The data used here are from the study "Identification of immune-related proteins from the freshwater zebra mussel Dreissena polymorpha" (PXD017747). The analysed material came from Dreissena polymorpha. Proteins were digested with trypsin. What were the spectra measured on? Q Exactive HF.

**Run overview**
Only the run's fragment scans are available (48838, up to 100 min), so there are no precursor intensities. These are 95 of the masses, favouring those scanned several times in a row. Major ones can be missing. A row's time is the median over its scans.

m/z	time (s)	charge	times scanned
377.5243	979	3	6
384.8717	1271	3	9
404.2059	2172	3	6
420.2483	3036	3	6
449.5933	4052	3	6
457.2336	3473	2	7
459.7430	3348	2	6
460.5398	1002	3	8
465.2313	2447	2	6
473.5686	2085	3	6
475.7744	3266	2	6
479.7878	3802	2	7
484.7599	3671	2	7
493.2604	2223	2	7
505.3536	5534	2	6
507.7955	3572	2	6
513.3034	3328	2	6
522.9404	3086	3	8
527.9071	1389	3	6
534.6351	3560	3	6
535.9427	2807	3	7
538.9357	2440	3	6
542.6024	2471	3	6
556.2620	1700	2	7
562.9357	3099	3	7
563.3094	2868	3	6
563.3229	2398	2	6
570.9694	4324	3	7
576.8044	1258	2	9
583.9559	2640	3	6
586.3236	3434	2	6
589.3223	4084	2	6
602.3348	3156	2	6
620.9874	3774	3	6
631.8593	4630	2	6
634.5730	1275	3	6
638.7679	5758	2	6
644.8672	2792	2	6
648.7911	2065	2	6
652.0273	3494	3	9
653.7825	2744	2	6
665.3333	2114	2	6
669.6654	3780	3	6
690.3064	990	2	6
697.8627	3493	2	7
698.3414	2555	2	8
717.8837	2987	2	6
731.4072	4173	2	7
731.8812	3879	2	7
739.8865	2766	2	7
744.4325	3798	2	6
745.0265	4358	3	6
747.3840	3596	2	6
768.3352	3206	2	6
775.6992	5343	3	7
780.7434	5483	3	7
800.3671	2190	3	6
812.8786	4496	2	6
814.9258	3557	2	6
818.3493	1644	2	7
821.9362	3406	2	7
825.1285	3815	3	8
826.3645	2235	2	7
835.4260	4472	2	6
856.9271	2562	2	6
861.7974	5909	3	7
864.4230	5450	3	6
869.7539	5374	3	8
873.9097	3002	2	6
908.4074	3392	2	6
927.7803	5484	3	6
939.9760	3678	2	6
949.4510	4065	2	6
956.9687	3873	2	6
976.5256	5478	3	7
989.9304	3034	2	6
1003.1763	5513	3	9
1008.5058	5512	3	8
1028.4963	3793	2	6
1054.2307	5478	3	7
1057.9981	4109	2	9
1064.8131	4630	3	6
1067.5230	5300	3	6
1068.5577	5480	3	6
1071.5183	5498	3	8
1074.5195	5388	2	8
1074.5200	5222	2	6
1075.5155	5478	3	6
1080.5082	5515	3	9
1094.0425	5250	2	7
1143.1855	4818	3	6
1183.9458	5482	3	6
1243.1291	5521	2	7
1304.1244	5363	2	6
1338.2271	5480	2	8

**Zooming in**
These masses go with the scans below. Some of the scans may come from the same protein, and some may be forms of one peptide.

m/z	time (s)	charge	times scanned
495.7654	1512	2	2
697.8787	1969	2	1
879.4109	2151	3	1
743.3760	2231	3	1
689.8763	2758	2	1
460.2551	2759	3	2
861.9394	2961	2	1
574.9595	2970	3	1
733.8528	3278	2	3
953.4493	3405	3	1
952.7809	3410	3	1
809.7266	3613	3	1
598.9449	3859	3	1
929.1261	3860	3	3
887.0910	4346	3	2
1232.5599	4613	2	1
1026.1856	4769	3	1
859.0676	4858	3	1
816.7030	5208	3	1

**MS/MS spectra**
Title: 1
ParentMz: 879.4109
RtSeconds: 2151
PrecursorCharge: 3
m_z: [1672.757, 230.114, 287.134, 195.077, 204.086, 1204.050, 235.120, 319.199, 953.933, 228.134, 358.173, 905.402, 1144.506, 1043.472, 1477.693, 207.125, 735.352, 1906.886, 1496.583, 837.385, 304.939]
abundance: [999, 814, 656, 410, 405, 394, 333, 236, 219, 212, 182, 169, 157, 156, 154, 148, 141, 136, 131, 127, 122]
Labelled peaks:
  207.13 internal PH-CO
  228.13 internal GAV
  230.11 b2
  235.12 internal PH
  287.13 b3
  319.20 y3
  358.17 b4
  905.40 y17++
  953.93 y18++
  1043.47 y10
  1144.51 y11
  1204.05 y23++
  1672.76 y16
  1906.89 y18
Call: TQGAVIC(cam)PHPAMQTTSC(cam)TSTTSTAK (confidence 90%)

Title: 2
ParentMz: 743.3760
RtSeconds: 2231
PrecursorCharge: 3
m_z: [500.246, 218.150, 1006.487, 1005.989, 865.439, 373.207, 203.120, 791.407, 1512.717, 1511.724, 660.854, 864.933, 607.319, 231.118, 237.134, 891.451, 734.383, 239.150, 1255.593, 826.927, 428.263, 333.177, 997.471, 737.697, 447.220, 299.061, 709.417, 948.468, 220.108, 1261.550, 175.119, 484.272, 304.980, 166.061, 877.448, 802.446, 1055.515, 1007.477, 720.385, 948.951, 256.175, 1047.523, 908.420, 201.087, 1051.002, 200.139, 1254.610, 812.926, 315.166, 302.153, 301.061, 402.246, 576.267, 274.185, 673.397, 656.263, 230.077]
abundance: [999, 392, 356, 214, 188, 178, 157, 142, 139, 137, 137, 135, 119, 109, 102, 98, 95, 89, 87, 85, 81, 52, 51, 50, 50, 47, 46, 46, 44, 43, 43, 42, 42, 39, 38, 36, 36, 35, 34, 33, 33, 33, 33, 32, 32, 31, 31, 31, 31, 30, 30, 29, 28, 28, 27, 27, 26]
Labelled peaks:
  200.14 y2-H2O
  201.09 internal AE
  218.15 y2
  230.08 internal ND
  239.15 b2-NH3
  256.18 b2
  315.17 y3-H2O
  333.18 y3
  447.22 y4
  484.27 b8++
  500.25 b4
  576.27 y5
  660.85 b12++
  734.38 b13++
  737.70 precursor-NH3+++
  791.41 b14++
  826.93 b15++
  864.93 y16++
  865.44 y16++ iso1
  891.45 b16++
  908.42 y8
  948.47 b17++
  997.47 b18-NH3++
  1005.99 b18++
  1006.49 b18++ iso1
Call: VREDPTLRPAANFNAENDAK (confidence 99%)

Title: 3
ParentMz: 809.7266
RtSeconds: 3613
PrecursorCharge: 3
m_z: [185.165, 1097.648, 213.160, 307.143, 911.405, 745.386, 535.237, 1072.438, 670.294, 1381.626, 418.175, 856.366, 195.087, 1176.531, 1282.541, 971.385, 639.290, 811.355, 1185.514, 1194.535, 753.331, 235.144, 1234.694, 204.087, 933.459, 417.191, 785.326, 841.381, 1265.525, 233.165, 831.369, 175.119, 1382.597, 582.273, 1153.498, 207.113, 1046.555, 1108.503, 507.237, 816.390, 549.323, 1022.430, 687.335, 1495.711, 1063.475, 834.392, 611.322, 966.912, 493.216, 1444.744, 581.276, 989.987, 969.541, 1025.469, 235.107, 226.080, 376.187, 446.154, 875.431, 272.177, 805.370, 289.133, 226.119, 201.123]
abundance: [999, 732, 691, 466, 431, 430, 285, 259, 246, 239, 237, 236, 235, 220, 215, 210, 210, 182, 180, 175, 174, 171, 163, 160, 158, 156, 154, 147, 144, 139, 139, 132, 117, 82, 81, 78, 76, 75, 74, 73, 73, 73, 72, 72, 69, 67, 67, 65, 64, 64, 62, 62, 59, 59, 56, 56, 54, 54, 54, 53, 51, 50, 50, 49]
Labelled peaks:
  185.17 a2
  207.11 internal FS-CO
  213.16 b2
  235.11 internal FS
  289.13 y2-H2O
  307.14 y2
  417.19 y3-H2O
  418.18 y3-NH3
  582.27 y4
  639.29 y5
  753.33 y6
  805.37 b8
  911.41 y8
  933.46 b9
  1022.43 y9-NH3
  1025.47 y19-H2O++
  1046.56 b10
  1153.50 y10
  1265.53 y11-NH3
  1282.54 y11
  1381.63 y12
Call: VLFSADGDKLVENQTGNGFQC(cam)K (confidence 99%)

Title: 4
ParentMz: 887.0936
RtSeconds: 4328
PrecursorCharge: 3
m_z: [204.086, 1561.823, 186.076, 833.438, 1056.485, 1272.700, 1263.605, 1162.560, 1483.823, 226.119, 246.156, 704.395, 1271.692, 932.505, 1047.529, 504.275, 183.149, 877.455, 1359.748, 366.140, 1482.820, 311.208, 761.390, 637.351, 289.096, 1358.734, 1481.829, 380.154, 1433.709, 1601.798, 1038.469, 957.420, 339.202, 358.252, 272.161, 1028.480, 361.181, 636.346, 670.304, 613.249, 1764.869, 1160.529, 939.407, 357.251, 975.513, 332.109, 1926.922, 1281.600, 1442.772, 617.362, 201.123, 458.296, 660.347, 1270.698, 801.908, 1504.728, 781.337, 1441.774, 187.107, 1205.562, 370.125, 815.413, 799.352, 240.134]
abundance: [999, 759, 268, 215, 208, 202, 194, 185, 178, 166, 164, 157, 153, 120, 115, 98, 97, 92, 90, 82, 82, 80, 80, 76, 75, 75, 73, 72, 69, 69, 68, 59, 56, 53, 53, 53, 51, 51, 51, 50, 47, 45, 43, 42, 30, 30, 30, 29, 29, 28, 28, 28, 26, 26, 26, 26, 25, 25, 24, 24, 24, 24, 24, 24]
Labelled peaks:
  226.12 internal PAG
  240.13 b2-H2O
  272.16 internal GLT
  332.11 internal TDD
  339.20 internal PAGL
  504.28 y4
  613.25 internal PVGEDD
  617.36 y5
  704.40 y6
  833.44 y7
  932.51 y8
  939.41 b9-H2O
  957.42 b9
  1038.47 b10-H2O
  1047.53 y9
  1056.49 b10
  1162.56 y10
  1263.61 y11
  1281.60 b13
  1433.71 y13
  1601.80 y15
Call: KEPVGEDDSVPAGLTDDVESITVER with an M+2 precursor (confidence 90%)

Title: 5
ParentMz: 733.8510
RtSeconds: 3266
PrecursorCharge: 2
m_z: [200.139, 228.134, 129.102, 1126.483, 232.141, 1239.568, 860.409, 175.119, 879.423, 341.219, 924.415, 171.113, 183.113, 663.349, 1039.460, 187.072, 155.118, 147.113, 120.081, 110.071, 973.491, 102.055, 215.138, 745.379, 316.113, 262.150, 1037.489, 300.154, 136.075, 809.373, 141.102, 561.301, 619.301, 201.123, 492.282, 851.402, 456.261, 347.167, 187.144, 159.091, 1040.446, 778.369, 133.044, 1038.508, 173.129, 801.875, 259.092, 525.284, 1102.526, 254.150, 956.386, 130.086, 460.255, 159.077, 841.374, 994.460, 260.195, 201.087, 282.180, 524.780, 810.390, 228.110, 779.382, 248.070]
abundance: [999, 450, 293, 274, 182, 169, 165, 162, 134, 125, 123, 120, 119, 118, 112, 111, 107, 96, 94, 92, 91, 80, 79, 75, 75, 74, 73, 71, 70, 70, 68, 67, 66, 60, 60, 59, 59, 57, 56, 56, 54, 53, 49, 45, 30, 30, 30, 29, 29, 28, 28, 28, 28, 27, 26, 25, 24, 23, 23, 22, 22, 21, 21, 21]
Labelled peaks:
  102.06 immonium E
  171.11 b2
  175.12 y1
  232.14 y2
  300.15 b3
  347.17 y3
  460.26 y4
  561.30 y5
  745.38 y7-CH4SO
  809.37 y7
  860.41 y8-CH4SO
  924.42 y8
  973.49 y9-CH4SO
  1037.49 y9
Call: LGEELDTM(ox)TLDGR with an M+1 precursor (confidence 99%)

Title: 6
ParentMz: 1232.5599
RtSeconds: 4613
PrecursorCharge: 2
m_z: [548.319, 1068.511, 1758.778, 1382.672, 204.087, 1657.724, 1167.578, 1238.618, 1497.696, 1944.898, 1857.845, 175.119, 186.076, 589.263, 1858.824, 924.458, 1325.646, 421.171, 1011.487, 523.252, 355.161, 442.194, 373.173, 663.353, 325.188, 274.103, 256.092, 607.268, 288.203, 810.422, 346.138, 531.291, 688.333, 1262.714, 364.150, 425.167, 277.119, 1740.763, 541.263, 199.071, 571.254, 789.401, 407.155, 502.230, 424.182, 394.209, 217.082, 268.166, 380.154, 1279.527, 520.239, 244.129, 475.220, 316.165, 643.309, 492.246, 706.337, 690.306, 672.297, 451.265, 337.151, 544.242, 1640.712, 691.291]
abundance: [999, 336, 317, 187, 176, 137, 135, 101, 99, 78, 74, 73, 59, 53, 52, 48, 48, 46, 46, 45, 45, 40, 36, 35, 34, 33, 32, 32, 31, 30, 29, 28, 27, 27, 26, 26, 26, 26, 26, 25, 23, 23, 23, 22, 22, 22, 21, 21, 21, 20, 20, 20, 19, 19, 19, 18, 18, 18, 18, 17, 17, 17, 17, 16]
Labelled peaks: no ion series assigned
Call: not identified

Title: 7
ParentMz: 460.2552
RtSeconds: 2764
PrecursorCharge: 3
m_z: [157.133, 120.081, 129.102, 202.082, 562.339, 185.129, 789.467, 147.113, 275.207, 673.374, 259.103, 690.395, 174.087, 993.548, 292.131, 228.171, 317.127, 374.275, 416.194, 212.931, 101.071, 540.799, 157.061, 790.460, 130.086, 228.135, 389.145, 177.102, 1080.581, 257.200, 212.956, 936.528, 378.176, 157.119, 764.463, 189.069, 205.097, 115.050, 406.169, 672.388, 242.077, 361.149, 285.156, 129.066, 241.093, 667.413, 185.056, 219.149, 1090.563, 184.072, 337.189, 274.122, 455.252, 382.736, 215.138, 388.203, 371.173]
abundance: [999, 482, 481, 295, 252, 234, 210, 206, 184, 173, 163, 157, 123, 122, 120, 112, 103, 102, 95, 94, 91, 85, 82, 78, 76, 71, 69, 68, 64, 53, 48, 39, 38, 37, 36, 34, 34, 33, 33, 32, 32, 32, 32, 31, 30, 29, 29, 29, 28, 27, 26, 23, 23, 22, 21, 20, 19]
Labelled peaks:
  101.07 immonium Q
  120.08 immonium F
  129.10 y1-H2O
  130.09 y1-NH3
  147.11 y1
  157.13 a2
  174.09 internal NS-CO
  177.10 internal GF-CO
  184.07 internal NS-H2O
  185.13 b2
  189.07 internal GM
  202.08 internal NS
  205.10 internal GF
  228.14 internal LN
  228.17 internal VK
  241.09 internal NSG-H2O
  259.10 internal NSG
  275.21 y2
  285.16 internal VQG
  292.13 internal SGF
  317.13 internal QGM
  337.19 y6-NH3++
  374.28 y3
  406.17 internal NSGF
  416.19 internal VQGM
  540.80 y10++
  562.34 y5
  673.37 y6-NH3
  690.40 y6
  789.47 y7
  936.53 y8
  993.55 y9
  1080.58 y10
Call: ALNSGFVQGMVKK (confidence 99%)

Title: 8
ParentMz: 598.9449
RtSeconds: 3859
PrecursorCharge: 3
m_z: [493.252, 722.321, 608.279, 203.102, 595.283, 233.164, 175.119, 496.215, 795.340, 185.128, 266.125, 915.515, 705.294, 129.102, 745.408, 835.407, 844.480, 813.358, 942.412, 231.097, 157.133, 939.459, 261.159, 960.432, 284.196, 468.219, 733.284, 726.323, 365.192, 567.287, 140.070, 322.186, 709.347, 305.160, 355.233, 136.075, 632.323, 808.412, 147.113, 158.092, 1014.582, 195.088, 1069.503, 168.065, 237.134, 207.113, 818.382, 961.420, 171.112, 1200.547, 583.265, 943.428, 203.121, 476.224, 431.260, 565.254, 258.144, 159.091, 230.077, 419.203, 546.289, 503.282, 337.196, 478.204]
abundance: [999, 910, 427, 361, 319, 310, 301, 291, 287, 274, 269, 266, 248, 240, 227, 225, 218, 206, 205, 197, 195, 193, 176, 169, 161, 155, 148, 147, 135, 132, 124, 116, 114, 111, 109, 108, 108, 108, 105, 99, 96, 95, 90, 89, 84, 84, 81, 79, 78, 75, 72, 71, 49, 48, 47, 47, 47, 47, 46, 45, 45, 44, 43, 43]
Labelled peaks:
  158.09 y1-NH3
  175.12 y1
  195.09 internal GH
  203.10 a2
  230.08 internal ND
  231.10 b2
  233.16 internal FL-CO
  237.13 internal HV
  261.16 internal FL
  266.13 internal AGH
  305.16 y2-NH3
  322.19 y2
  365.19 internal AGHV
  419.20 y3-NH3
  468.22 a5
  476.22 y4-NH3
  478.20 b5-H2O
  493.25 y4
  496.22 b5
  567.29 a6
  595.28 b6
  608.28 y5
  705.29 y6-NH3
  722.32 y6
  726.32 b7
  795.34 b8-H2O
  813.36 b8
  818.38 y7-NH3
  835.41 y7
  942.41 b9-H2O
  960.43 b9
  1069.50 y9
  1200.55 y10
Call: TEAGHVMSFLNDGNFR (confidence 99%)

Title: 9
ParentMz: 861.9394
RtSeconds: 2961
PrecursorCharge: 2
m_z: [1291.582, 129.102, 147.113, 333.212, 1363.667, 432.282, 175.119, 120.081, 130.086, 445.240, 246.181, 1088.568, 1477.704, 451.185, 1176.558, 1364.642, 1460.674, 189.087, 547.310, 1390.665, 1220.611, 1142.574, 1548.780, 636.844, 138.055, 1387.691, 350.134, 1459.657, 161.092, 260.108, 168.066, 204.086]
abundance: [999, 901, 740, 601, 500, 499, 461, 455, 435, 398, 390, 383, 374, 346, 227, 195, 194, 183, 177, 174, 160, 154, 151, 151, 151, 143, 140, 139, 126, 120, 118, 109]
Labelled peaks:
  120.08 immonium F
  129.10 y1-H2O
  130.09 y1-NH3
  147.11 y1
  161.09 a2
  189.09 b2
  246.18 y2
  333.21 y3
  350.13 internal SFD
  432.28 y4
  445.24 y8++
  451.19 b4
  547.31 y5
  636.84 y12++
  1088.57 y10
  1142.57 y11-NH3
  1176.56 b11
  1291.58 b12
  1387.69 y13
  1390.67 b13
  1459.66 b14-H2O
  1460.67 b14-NH3
  1477.70 b14
Call: TSFDLAAQRADDVSVK (confidence 99%)

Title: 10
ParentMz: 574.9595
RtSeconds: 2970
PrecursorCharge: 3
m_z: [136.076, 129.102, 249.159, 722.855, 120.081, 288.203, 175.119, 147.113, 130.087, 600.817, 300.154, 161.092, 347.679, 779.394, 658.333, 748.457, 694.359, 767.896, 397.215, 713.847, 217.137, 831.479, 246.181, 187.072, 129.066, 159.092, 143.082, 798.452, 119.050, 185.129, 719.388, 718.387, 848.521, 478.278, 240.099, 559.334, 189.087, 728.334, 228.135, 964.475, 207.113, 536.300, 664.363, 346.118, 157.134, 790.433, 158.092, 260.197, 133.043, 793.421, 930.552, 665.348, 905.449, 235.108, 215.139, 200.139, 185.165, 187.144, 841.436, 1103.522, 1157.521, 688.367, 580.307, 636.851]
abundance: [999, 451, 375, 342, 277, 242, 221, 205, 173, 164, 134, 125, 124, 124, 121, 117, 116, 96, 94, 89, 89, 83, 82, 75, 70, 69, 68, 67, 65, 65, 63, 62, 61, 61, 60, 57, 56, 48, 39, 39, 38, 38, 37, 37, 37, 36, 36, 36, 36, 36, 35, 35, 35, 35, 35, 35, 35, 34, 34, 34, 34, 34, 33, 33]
Same neutral mass as scan 9, in a different charge state and at about the same time. Recurring here: that scan's b2, y1, y2 and y12++.
Labelled peaks:
  120.08 immonium F
  129.10 y1-H2O
  130.09 y1-NH3
  147.11 y1
  161.09 a2
  189.09 b2
  246.18 y2
  580.31 y11++
  636.85 y12++
  694.36 y13++
  767.90 y14++
Call: TSFDLAAQRADDVSVK (confidence 90%)

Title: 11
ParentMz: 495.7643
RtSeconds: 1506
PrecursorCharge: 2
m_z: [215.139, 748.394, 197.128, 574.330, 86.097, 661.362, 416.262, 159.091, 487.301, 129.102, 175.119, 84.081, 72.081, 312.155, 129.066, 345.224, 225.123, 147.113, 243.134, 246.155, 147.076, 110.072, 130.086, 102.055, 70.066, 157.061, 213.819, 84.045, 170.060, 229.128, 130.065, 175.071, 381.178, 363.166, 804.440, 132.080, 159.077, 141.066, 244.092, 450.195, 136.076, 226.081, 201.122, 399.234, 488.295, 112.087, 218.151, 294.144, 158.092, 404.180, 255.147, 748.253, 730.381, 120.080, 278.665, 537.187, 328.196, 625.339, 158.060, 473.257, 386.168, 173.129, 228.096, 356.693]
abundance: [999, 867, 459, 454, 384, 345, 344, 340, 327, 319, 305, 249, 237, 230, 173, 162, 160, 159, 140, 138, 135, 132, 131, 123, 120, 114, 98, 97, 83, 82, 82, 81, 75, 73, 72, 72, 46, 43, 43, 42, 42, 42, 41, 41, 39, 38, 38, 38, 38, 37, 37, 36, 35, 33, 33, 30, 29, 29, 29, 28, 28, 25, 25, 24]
Labelled peaks:
  72.08 immonium V
  84.05 immonium E-H2O
  86.10 immonium L/I
  102.06 a1
  112.09 immonium R-NH3
  141.07 internal SA-H2O
  147.08 internal SS-CO
  157.06 internal SS-H2O
  158.09 y1-NH3
  159.08 internal SA
  173.13 internal LS-CO
  175.07 internal SS
  175.12 y1
  201.12 internal LS
  215.14 a2
  225.12 b2-H2O
  229.13 y2-NH3
  243.13 b2
  246.16 y2
  278.67 y6-H2O++
  312.16 b3-H2O
  328.20 y3-NH3
  345.22 y3
  399.23 y4-NH3
  416.26 y4
  487.30 y5
  574.33 y6
  661.36 y7
  730.38 y8-H2O
  748.39 y8
Call: ELSSSAAVAR (confidence 99%)

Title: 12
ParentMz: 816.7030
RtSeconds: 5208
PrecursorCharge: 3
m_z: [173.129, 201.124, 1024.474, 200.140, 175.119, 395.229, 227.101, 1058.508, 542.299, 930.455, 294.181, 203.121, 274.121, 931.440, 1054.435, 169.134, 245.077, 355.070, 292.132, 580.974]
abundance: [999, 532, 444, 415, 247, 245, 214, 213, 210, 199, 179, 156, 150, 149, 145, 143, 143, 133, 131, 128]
Labelled peaks:
  173.13 a2
  201.12 b2
  227.10 internal PE
  274.12 internal C(cam)I
  294.18 y2
  395.23 y3
  542.30 y4
  930.46 y7
  1058.51 y8
Call: SLDPEGFGYYM(ox)IQDC(cam)IFTFK with an M+1 precursor (confidence 90%)

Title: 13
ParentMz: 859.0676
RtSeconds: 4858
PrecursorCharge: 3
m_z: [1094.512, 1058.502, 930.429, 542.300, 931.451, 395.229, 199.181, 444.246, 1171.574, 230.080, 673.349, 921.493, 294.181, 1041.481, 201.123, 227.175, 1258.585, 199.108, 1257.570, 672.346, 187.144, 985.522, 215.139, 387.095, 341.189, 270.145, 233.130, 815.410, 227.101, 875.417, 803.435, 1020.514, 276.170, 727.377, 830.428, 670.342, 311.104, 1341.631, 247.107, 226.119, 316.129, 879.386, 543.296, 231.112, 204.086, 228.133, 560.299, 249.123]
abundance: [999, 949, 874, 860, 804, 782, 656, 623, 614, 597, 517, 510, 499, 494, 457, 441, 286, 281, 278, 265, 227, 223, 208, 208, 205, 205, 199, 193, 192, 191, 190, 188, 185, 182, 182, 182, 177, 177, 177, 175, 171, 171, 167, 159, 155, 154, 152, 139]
Labelled peaks:
  199.11 b2-NH3
  201.12 internal SL
  227.10 internal PE
  231.11 internal FT-H2O
  249.12 internal FT
  276.17 y2-H2O
  294.18 y2
  311.10 internal YM(ox)
  395.23 y3
  444.25 b4
  542.30 y4
  670.34 b6
  815.41 y6
  930.43 y7
  931.45 b9
  1041.48 y8-NH3
  1058.50 y8
  1094.51 b10
  1171.57 y9
  1257.57 b11
Call: KSLDPEGFGYYM(ox)IQDC(cam)IFTFK (confidence 99%)

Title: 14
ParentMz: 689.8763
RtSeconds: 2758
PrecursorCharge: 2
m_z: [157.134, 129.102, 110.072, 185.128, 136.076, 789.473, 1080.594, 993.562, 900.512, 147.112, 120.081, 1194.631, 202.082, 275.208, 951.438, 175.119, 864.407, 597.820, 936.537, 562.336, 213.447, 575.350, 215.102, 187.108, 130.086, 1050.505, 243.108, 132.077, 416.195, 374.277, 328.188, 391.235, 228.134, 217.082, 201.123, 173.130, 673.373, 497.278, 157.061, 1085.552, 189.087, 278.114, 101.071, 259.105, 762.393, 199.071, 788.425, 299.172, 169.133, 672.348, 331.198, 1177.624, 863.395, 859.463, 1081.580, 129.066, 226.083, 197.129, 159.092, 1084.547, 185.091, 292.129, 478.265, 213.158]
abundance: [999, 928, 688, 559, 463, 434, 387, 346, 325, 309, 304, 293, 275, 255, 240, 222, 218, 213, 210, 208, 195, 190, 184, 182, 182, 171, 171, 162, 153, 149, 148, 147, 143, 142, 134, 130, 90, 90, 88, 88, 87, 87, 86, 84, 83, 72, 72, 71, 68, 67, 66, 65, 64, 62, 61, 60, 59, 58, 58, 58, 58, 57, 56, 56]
The same neutral mass as scan 7, at another charge and at about the same time. Shared peaks include scan 7's y1, y2, y3, y5, y7, y8, y9 and y10.
Labelled peaks:
  101.07 immonium Q
  120.08 immonium F
  129.10 y1-H2O
  130.09 y1-NH3
  147.11 y1
  157.13 a2
  185.13 b2
  202.08 internal NS
  228.13 internal LN
  259.11 internal NSG
  275.21 y2
  292.13 internal SGF
  299.17 b3
  374.28 y3
  416.20 internal VQGM
  497.28 y9++
  562.34 y5
  597.82 y11++
  672.35 b7-NH3
  673.37 y6-NH3
  789.47 y7
  936.54 y8
  993.56 y9
  1080.59 y10
  1177.62 y11-NH3
  1194.63 y11
Call: ALNSGFVQGMVKK (confidence 99%)

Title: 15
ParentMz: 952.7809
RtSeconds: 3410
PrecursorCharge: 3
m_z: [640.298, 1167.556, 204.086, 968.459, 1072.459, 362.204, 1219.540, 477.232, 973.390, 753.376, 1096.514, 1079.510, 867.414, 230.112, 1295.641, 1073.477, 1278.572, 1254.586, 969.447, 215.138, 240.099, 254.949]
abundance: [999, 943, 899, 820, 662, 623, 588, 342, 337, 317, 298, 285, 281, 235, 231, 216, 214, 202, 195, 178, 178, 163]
Labelled peaks:
  215.14 internal LT
  230.11 y4-H2O++
  362.20 y3
  477.23 y4
  640.30 y5
  753.38 y6
  867.41 y7
  968.46 y8
  973.39 b9
  1072.46 b10
  1079.51 y9-NH3
  1096.51 y9
  1167.56 y10
  1219.54 b11
  1278.57 y11-NH3
  1295.64 y11
Call: ADDENKDGQVFLTQQAQTNIYDSQK (confidence 99%)

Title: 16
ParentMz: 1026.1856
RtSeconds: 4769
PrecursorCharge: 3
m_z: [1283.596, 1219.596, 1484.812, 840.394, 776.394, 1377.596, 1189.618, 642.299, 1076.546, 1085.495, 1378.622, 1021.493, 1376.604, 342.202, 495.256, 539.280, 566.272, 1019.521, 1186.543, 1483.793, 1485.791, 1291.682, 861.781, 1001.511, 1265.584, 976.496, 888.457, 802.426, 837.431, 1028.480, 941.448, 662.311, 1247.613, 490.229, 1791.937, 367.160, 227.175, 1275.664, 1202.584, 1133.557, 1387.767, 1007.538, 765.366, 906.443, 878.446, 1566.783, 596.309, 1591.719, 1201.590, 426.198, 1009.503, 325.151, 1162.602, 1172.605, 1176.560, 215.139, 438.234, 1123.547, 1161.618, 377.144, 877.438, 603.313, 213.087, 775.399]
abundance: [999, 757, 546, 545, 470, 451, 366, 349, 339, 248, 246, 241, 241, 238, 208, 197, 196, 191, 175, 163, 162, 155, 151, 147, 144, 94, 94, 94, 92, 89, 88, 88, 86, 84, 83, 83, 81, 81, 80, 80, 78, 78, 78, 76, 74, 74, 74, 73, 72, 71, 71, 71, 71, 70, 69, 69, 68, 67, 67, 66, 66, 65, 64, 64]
Labelled peaks:
  227.18 b2
  342.20 b3
  367.16 internal PGPD
  377.14 internal DFN
  438.23 y3
  490.23 internal LDFN
  495.26 internal PGPDK
  539.28 y4
  596.31 y5
  603.31 b5
  642.30 y12++
  776.39 y7-CH4SO
  840.39 y7
  877.44 y8-CH4SO
  878.45 y8-CH4SO iso1
  941.45 y8
  1021.49 y10-CH4SO
  1028.48 y9
  1085.50 y10
  1186.54 y11
  1219.60 y12-CH4SO
  1265.58 y12-H2O
  1283.60 y12
  1566.78 y15
  1791.94 b16
Call: ILDFNPGPDKYFTLGLPTGSTPM(ox)GTYQK with an M+2 precursor (confidence 85%)

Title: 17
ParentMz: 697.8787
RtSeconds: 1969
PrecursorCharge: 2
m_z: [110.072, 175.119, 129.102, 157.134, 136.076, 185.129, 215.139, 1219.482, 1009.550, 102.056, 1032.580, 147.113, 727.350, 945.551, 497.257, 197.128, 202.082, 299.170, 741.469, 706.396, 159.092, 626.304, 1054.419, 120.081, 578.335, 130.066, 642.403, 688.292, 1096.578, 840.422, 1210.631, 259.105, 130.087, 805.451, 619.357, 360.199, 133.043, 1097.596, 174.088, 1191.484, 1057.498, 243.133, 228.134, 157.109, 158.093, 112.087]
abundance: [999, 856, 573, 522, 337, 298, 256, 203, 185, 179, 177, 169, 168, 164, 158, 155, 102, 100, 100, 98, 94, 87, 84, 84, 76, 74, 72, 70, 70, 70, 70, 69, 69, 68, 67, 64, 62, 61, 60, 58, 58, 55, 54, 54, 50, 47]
Compared with scan 7, this peptide measures about 16.00 Da heavier. The peaks in common include scan 7's b2 and y1. Moved by the same mass: scan 7's y5 to 578.34, y6 to 706.40, y7 to 805.45, y9 to 1009.55, y10 to 1096.58.
Labelled peaks:
  120.08 immonium F
  129.10 y1-H2O
  130.09 y1-NH3
  147.11 y1
  157.13 a2
  185.13 b2
  259.11 internal NSG
  299.17 b3
  578.34 y5
  706.40 y6
  805.45 y7
  945.55 y9-CH4SO
  1009.55 y9
  1032.58 y10-CH4SO
  1096.58 y10
  1210.63 y11
Call: ALNSGFVQGM(ox)VKK (confidence 99%)

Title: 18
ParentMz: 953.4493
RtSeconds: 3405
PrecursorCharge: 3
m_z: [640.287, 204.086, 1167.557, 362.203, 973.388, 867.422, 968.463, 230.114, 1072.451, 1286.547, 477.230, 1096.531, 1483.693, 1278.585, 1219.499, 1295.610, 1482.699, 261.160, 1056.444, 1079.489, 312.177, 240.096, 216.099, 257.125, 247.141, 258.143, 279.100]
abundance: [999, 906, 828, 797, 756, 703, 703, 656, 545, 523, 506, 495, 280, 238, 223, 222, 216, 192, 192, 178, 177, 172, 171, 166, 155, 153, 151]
Labelled peaks:
  216.10 internal TN
  230.11 y4-H2O++
  247.14 internal VF
  257.13 internal QQ
  258.14 y2-NH3
  261.16 internal FL
  362.20 y3
  477.23 y4
  640.29 y5
  867.42 y7
  968.46 y8
  973.39 b9
  1072.45 b10
  1079.49 y9-NH3
  1096.53 y9
  1167.56 y10
  1219.50 b11
  1278.59 y11-NH3
  1295.61 y11
Call: ADDENKDGQVFLTQQAQTNIYDSQK with an M+2 precursor (confidence 90%)

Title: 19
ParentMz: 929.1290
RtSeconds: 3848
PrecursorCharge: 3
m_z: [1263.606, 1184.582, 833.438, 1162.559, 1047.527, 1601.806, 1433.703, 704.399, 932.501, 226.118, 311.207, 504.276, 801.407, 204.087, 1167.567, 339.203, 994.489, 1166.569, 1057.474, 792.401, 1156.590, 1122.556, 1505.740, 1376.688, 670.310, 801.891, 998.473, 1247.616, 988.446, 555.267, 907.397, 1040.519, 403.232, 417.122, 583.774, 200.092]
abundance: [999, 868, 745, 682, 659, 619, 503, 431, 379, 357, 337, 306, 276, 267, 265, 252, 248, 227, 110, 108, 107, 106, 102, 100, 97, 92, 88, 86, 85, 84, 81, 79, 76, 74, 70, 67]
Labelled peaks:
  226.12 internal PAG
  339.20 internal PAGL
  403.23 y3
  417.12 internal GEDD
  504.28 y4
  704.40 y6
  792.40 y15-H2O++
  801.41 y15++
  833.44 y7
  932.50 y8
  998.47 b9
  1047.53 y9
  1156.59 a11
  1162.56 y10
  1166.57 b11-H2O
  1167.57 b11-NH3
  1184.58 b11
  1263.61 y11
  1376.69 y12
  1433.70 y13
  1505.74 b15-NH3
  1601.81 y15
Call: KKEPVGEDDSVPAGLTDDVESITVER (confidence 90%)

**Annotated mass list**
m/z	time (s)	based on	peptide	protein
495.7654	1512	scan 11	ELSSSAAVAR	NTR domain-containing protein (A0A9D4FX10)
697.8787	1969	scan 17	ALNSGFVQGM(ox)VKK	Thiaminase-2/PQQC domain-containing protein (A0A9D4GTD5)
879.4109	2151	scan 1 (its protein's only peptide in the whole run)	TQGAVIC(cam)PHPAMQTTSC(cam)TSTTSTAK	SUEL-type lectin domain-containing protein (A0A9D3Z4D4) (rests on one peptide)
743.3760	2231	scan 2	VREDPTLRPAANFNAENDAK	Annexin (A0A9D4LQG7)
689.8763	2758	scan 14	ALNSGFVQGMVKK	Thiaminase-2/PQQC domain-containing protein (A0A9D4GTD5)
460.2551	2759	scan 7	ALNSGFVQGMVKK	Thiaminase-2/PQQC domain-containing protein (A0A9D4GTD5)
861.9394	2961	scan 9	TSFDLAAQRADDVSVK	Thiaminase-2/PQQC domain-containing protein (A0A9D4GTD5)
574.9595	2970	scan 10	TSFDLAAQRADDVSVK	Thiaminase-2/PQQC domain-containing protein (A0A9D4GTD5)
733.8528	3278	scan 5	LGEELDTM(ox)TLDGR with an M+1 precursor	Cytosolic fatty-acid binding proteins domain-containing protein (A0A9D4N6F4)
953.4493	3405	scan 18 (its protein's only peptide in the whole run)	ADDENKDGQVFLTQQAQTNIYDSQK with an M+2 precursor	Uncharacterized protein (A0A9D3YKC3) (rests on one peptide)
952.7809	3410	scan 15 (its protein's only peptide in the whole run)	ADDENKDGQVFLTQQAQTNIYDSQK	Uncharacterized protein (A0A9D3YKC3) (rests on one peptide)
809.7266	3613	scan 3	VLFSADGDKLVENQTGNGFQC(cam)K	Cytosolic fatty-acid binding proteins domain-containing protein (A0A9D4N6F4)
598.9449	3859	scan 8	TEAGHVMSFLNDGNFR	NTR domain-containing protein (A0A9D4FX10)
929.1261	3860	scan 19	KKEPVGEDDSVPAGLTDDVESITVER	serine--tRNA ligase (A0A9D4MSH3)
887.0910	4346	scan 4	KEPVGEDDSVPAGLTDDVESITVER with an M+2 precursor	serine--tRNA ligase (A0A9D4MSH3)
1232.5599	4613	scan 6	unlabelled	-
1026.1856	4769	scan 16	ILDFNPGPDKYFTLGLPTGSTPM(ox)GTYQK with an M+2 precursor	Glucosamine-6-phosphate isomerase (A0A9D4QTI7)
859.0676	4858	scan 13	KSLDPEGFGYYM(ox)IQDC(cam)IFTFK	Thiaminase-2/PQQC domain-containing protein (A0A9D4GTD5)
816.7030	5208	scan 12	SLDPEGFGYYM(ox)IQDC(cam)IFTFK with an M+1 precursor	Thiaminase-2/PQQC domain-containing protein (A0A9D4GTD5)

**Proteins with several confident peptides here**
- Scans 3 and 5: 2 peptides of Cytosolic fatty-acid binding proteins domain-containing protein (DPMN_011595, A0A9D4N6F4). These scans cover residues 71-83 and 87-108 of its 136 residues.
- Scans 4 and 19: 2 peptides of serine--tRNA ligase (DPMN_004336, A0A9D4MSH3). These scans cover residues 70-95 of its 515 residues.
- Scans 7, 9, 10, 12, 13, 14 and 17: 4 peptides of Thiaminase-2/PQQC domain-containing protein (DPMN_125119, A0A9D4GTD5). These scans cover residues 52-84 and 87-102 of its 216 residues.
- Scans 8 and 11: 2 peptides of NTR domain-containing protein (DPMN_133450, A0A9D4FX10). These scans cover residues 133-158 of its 188 residues.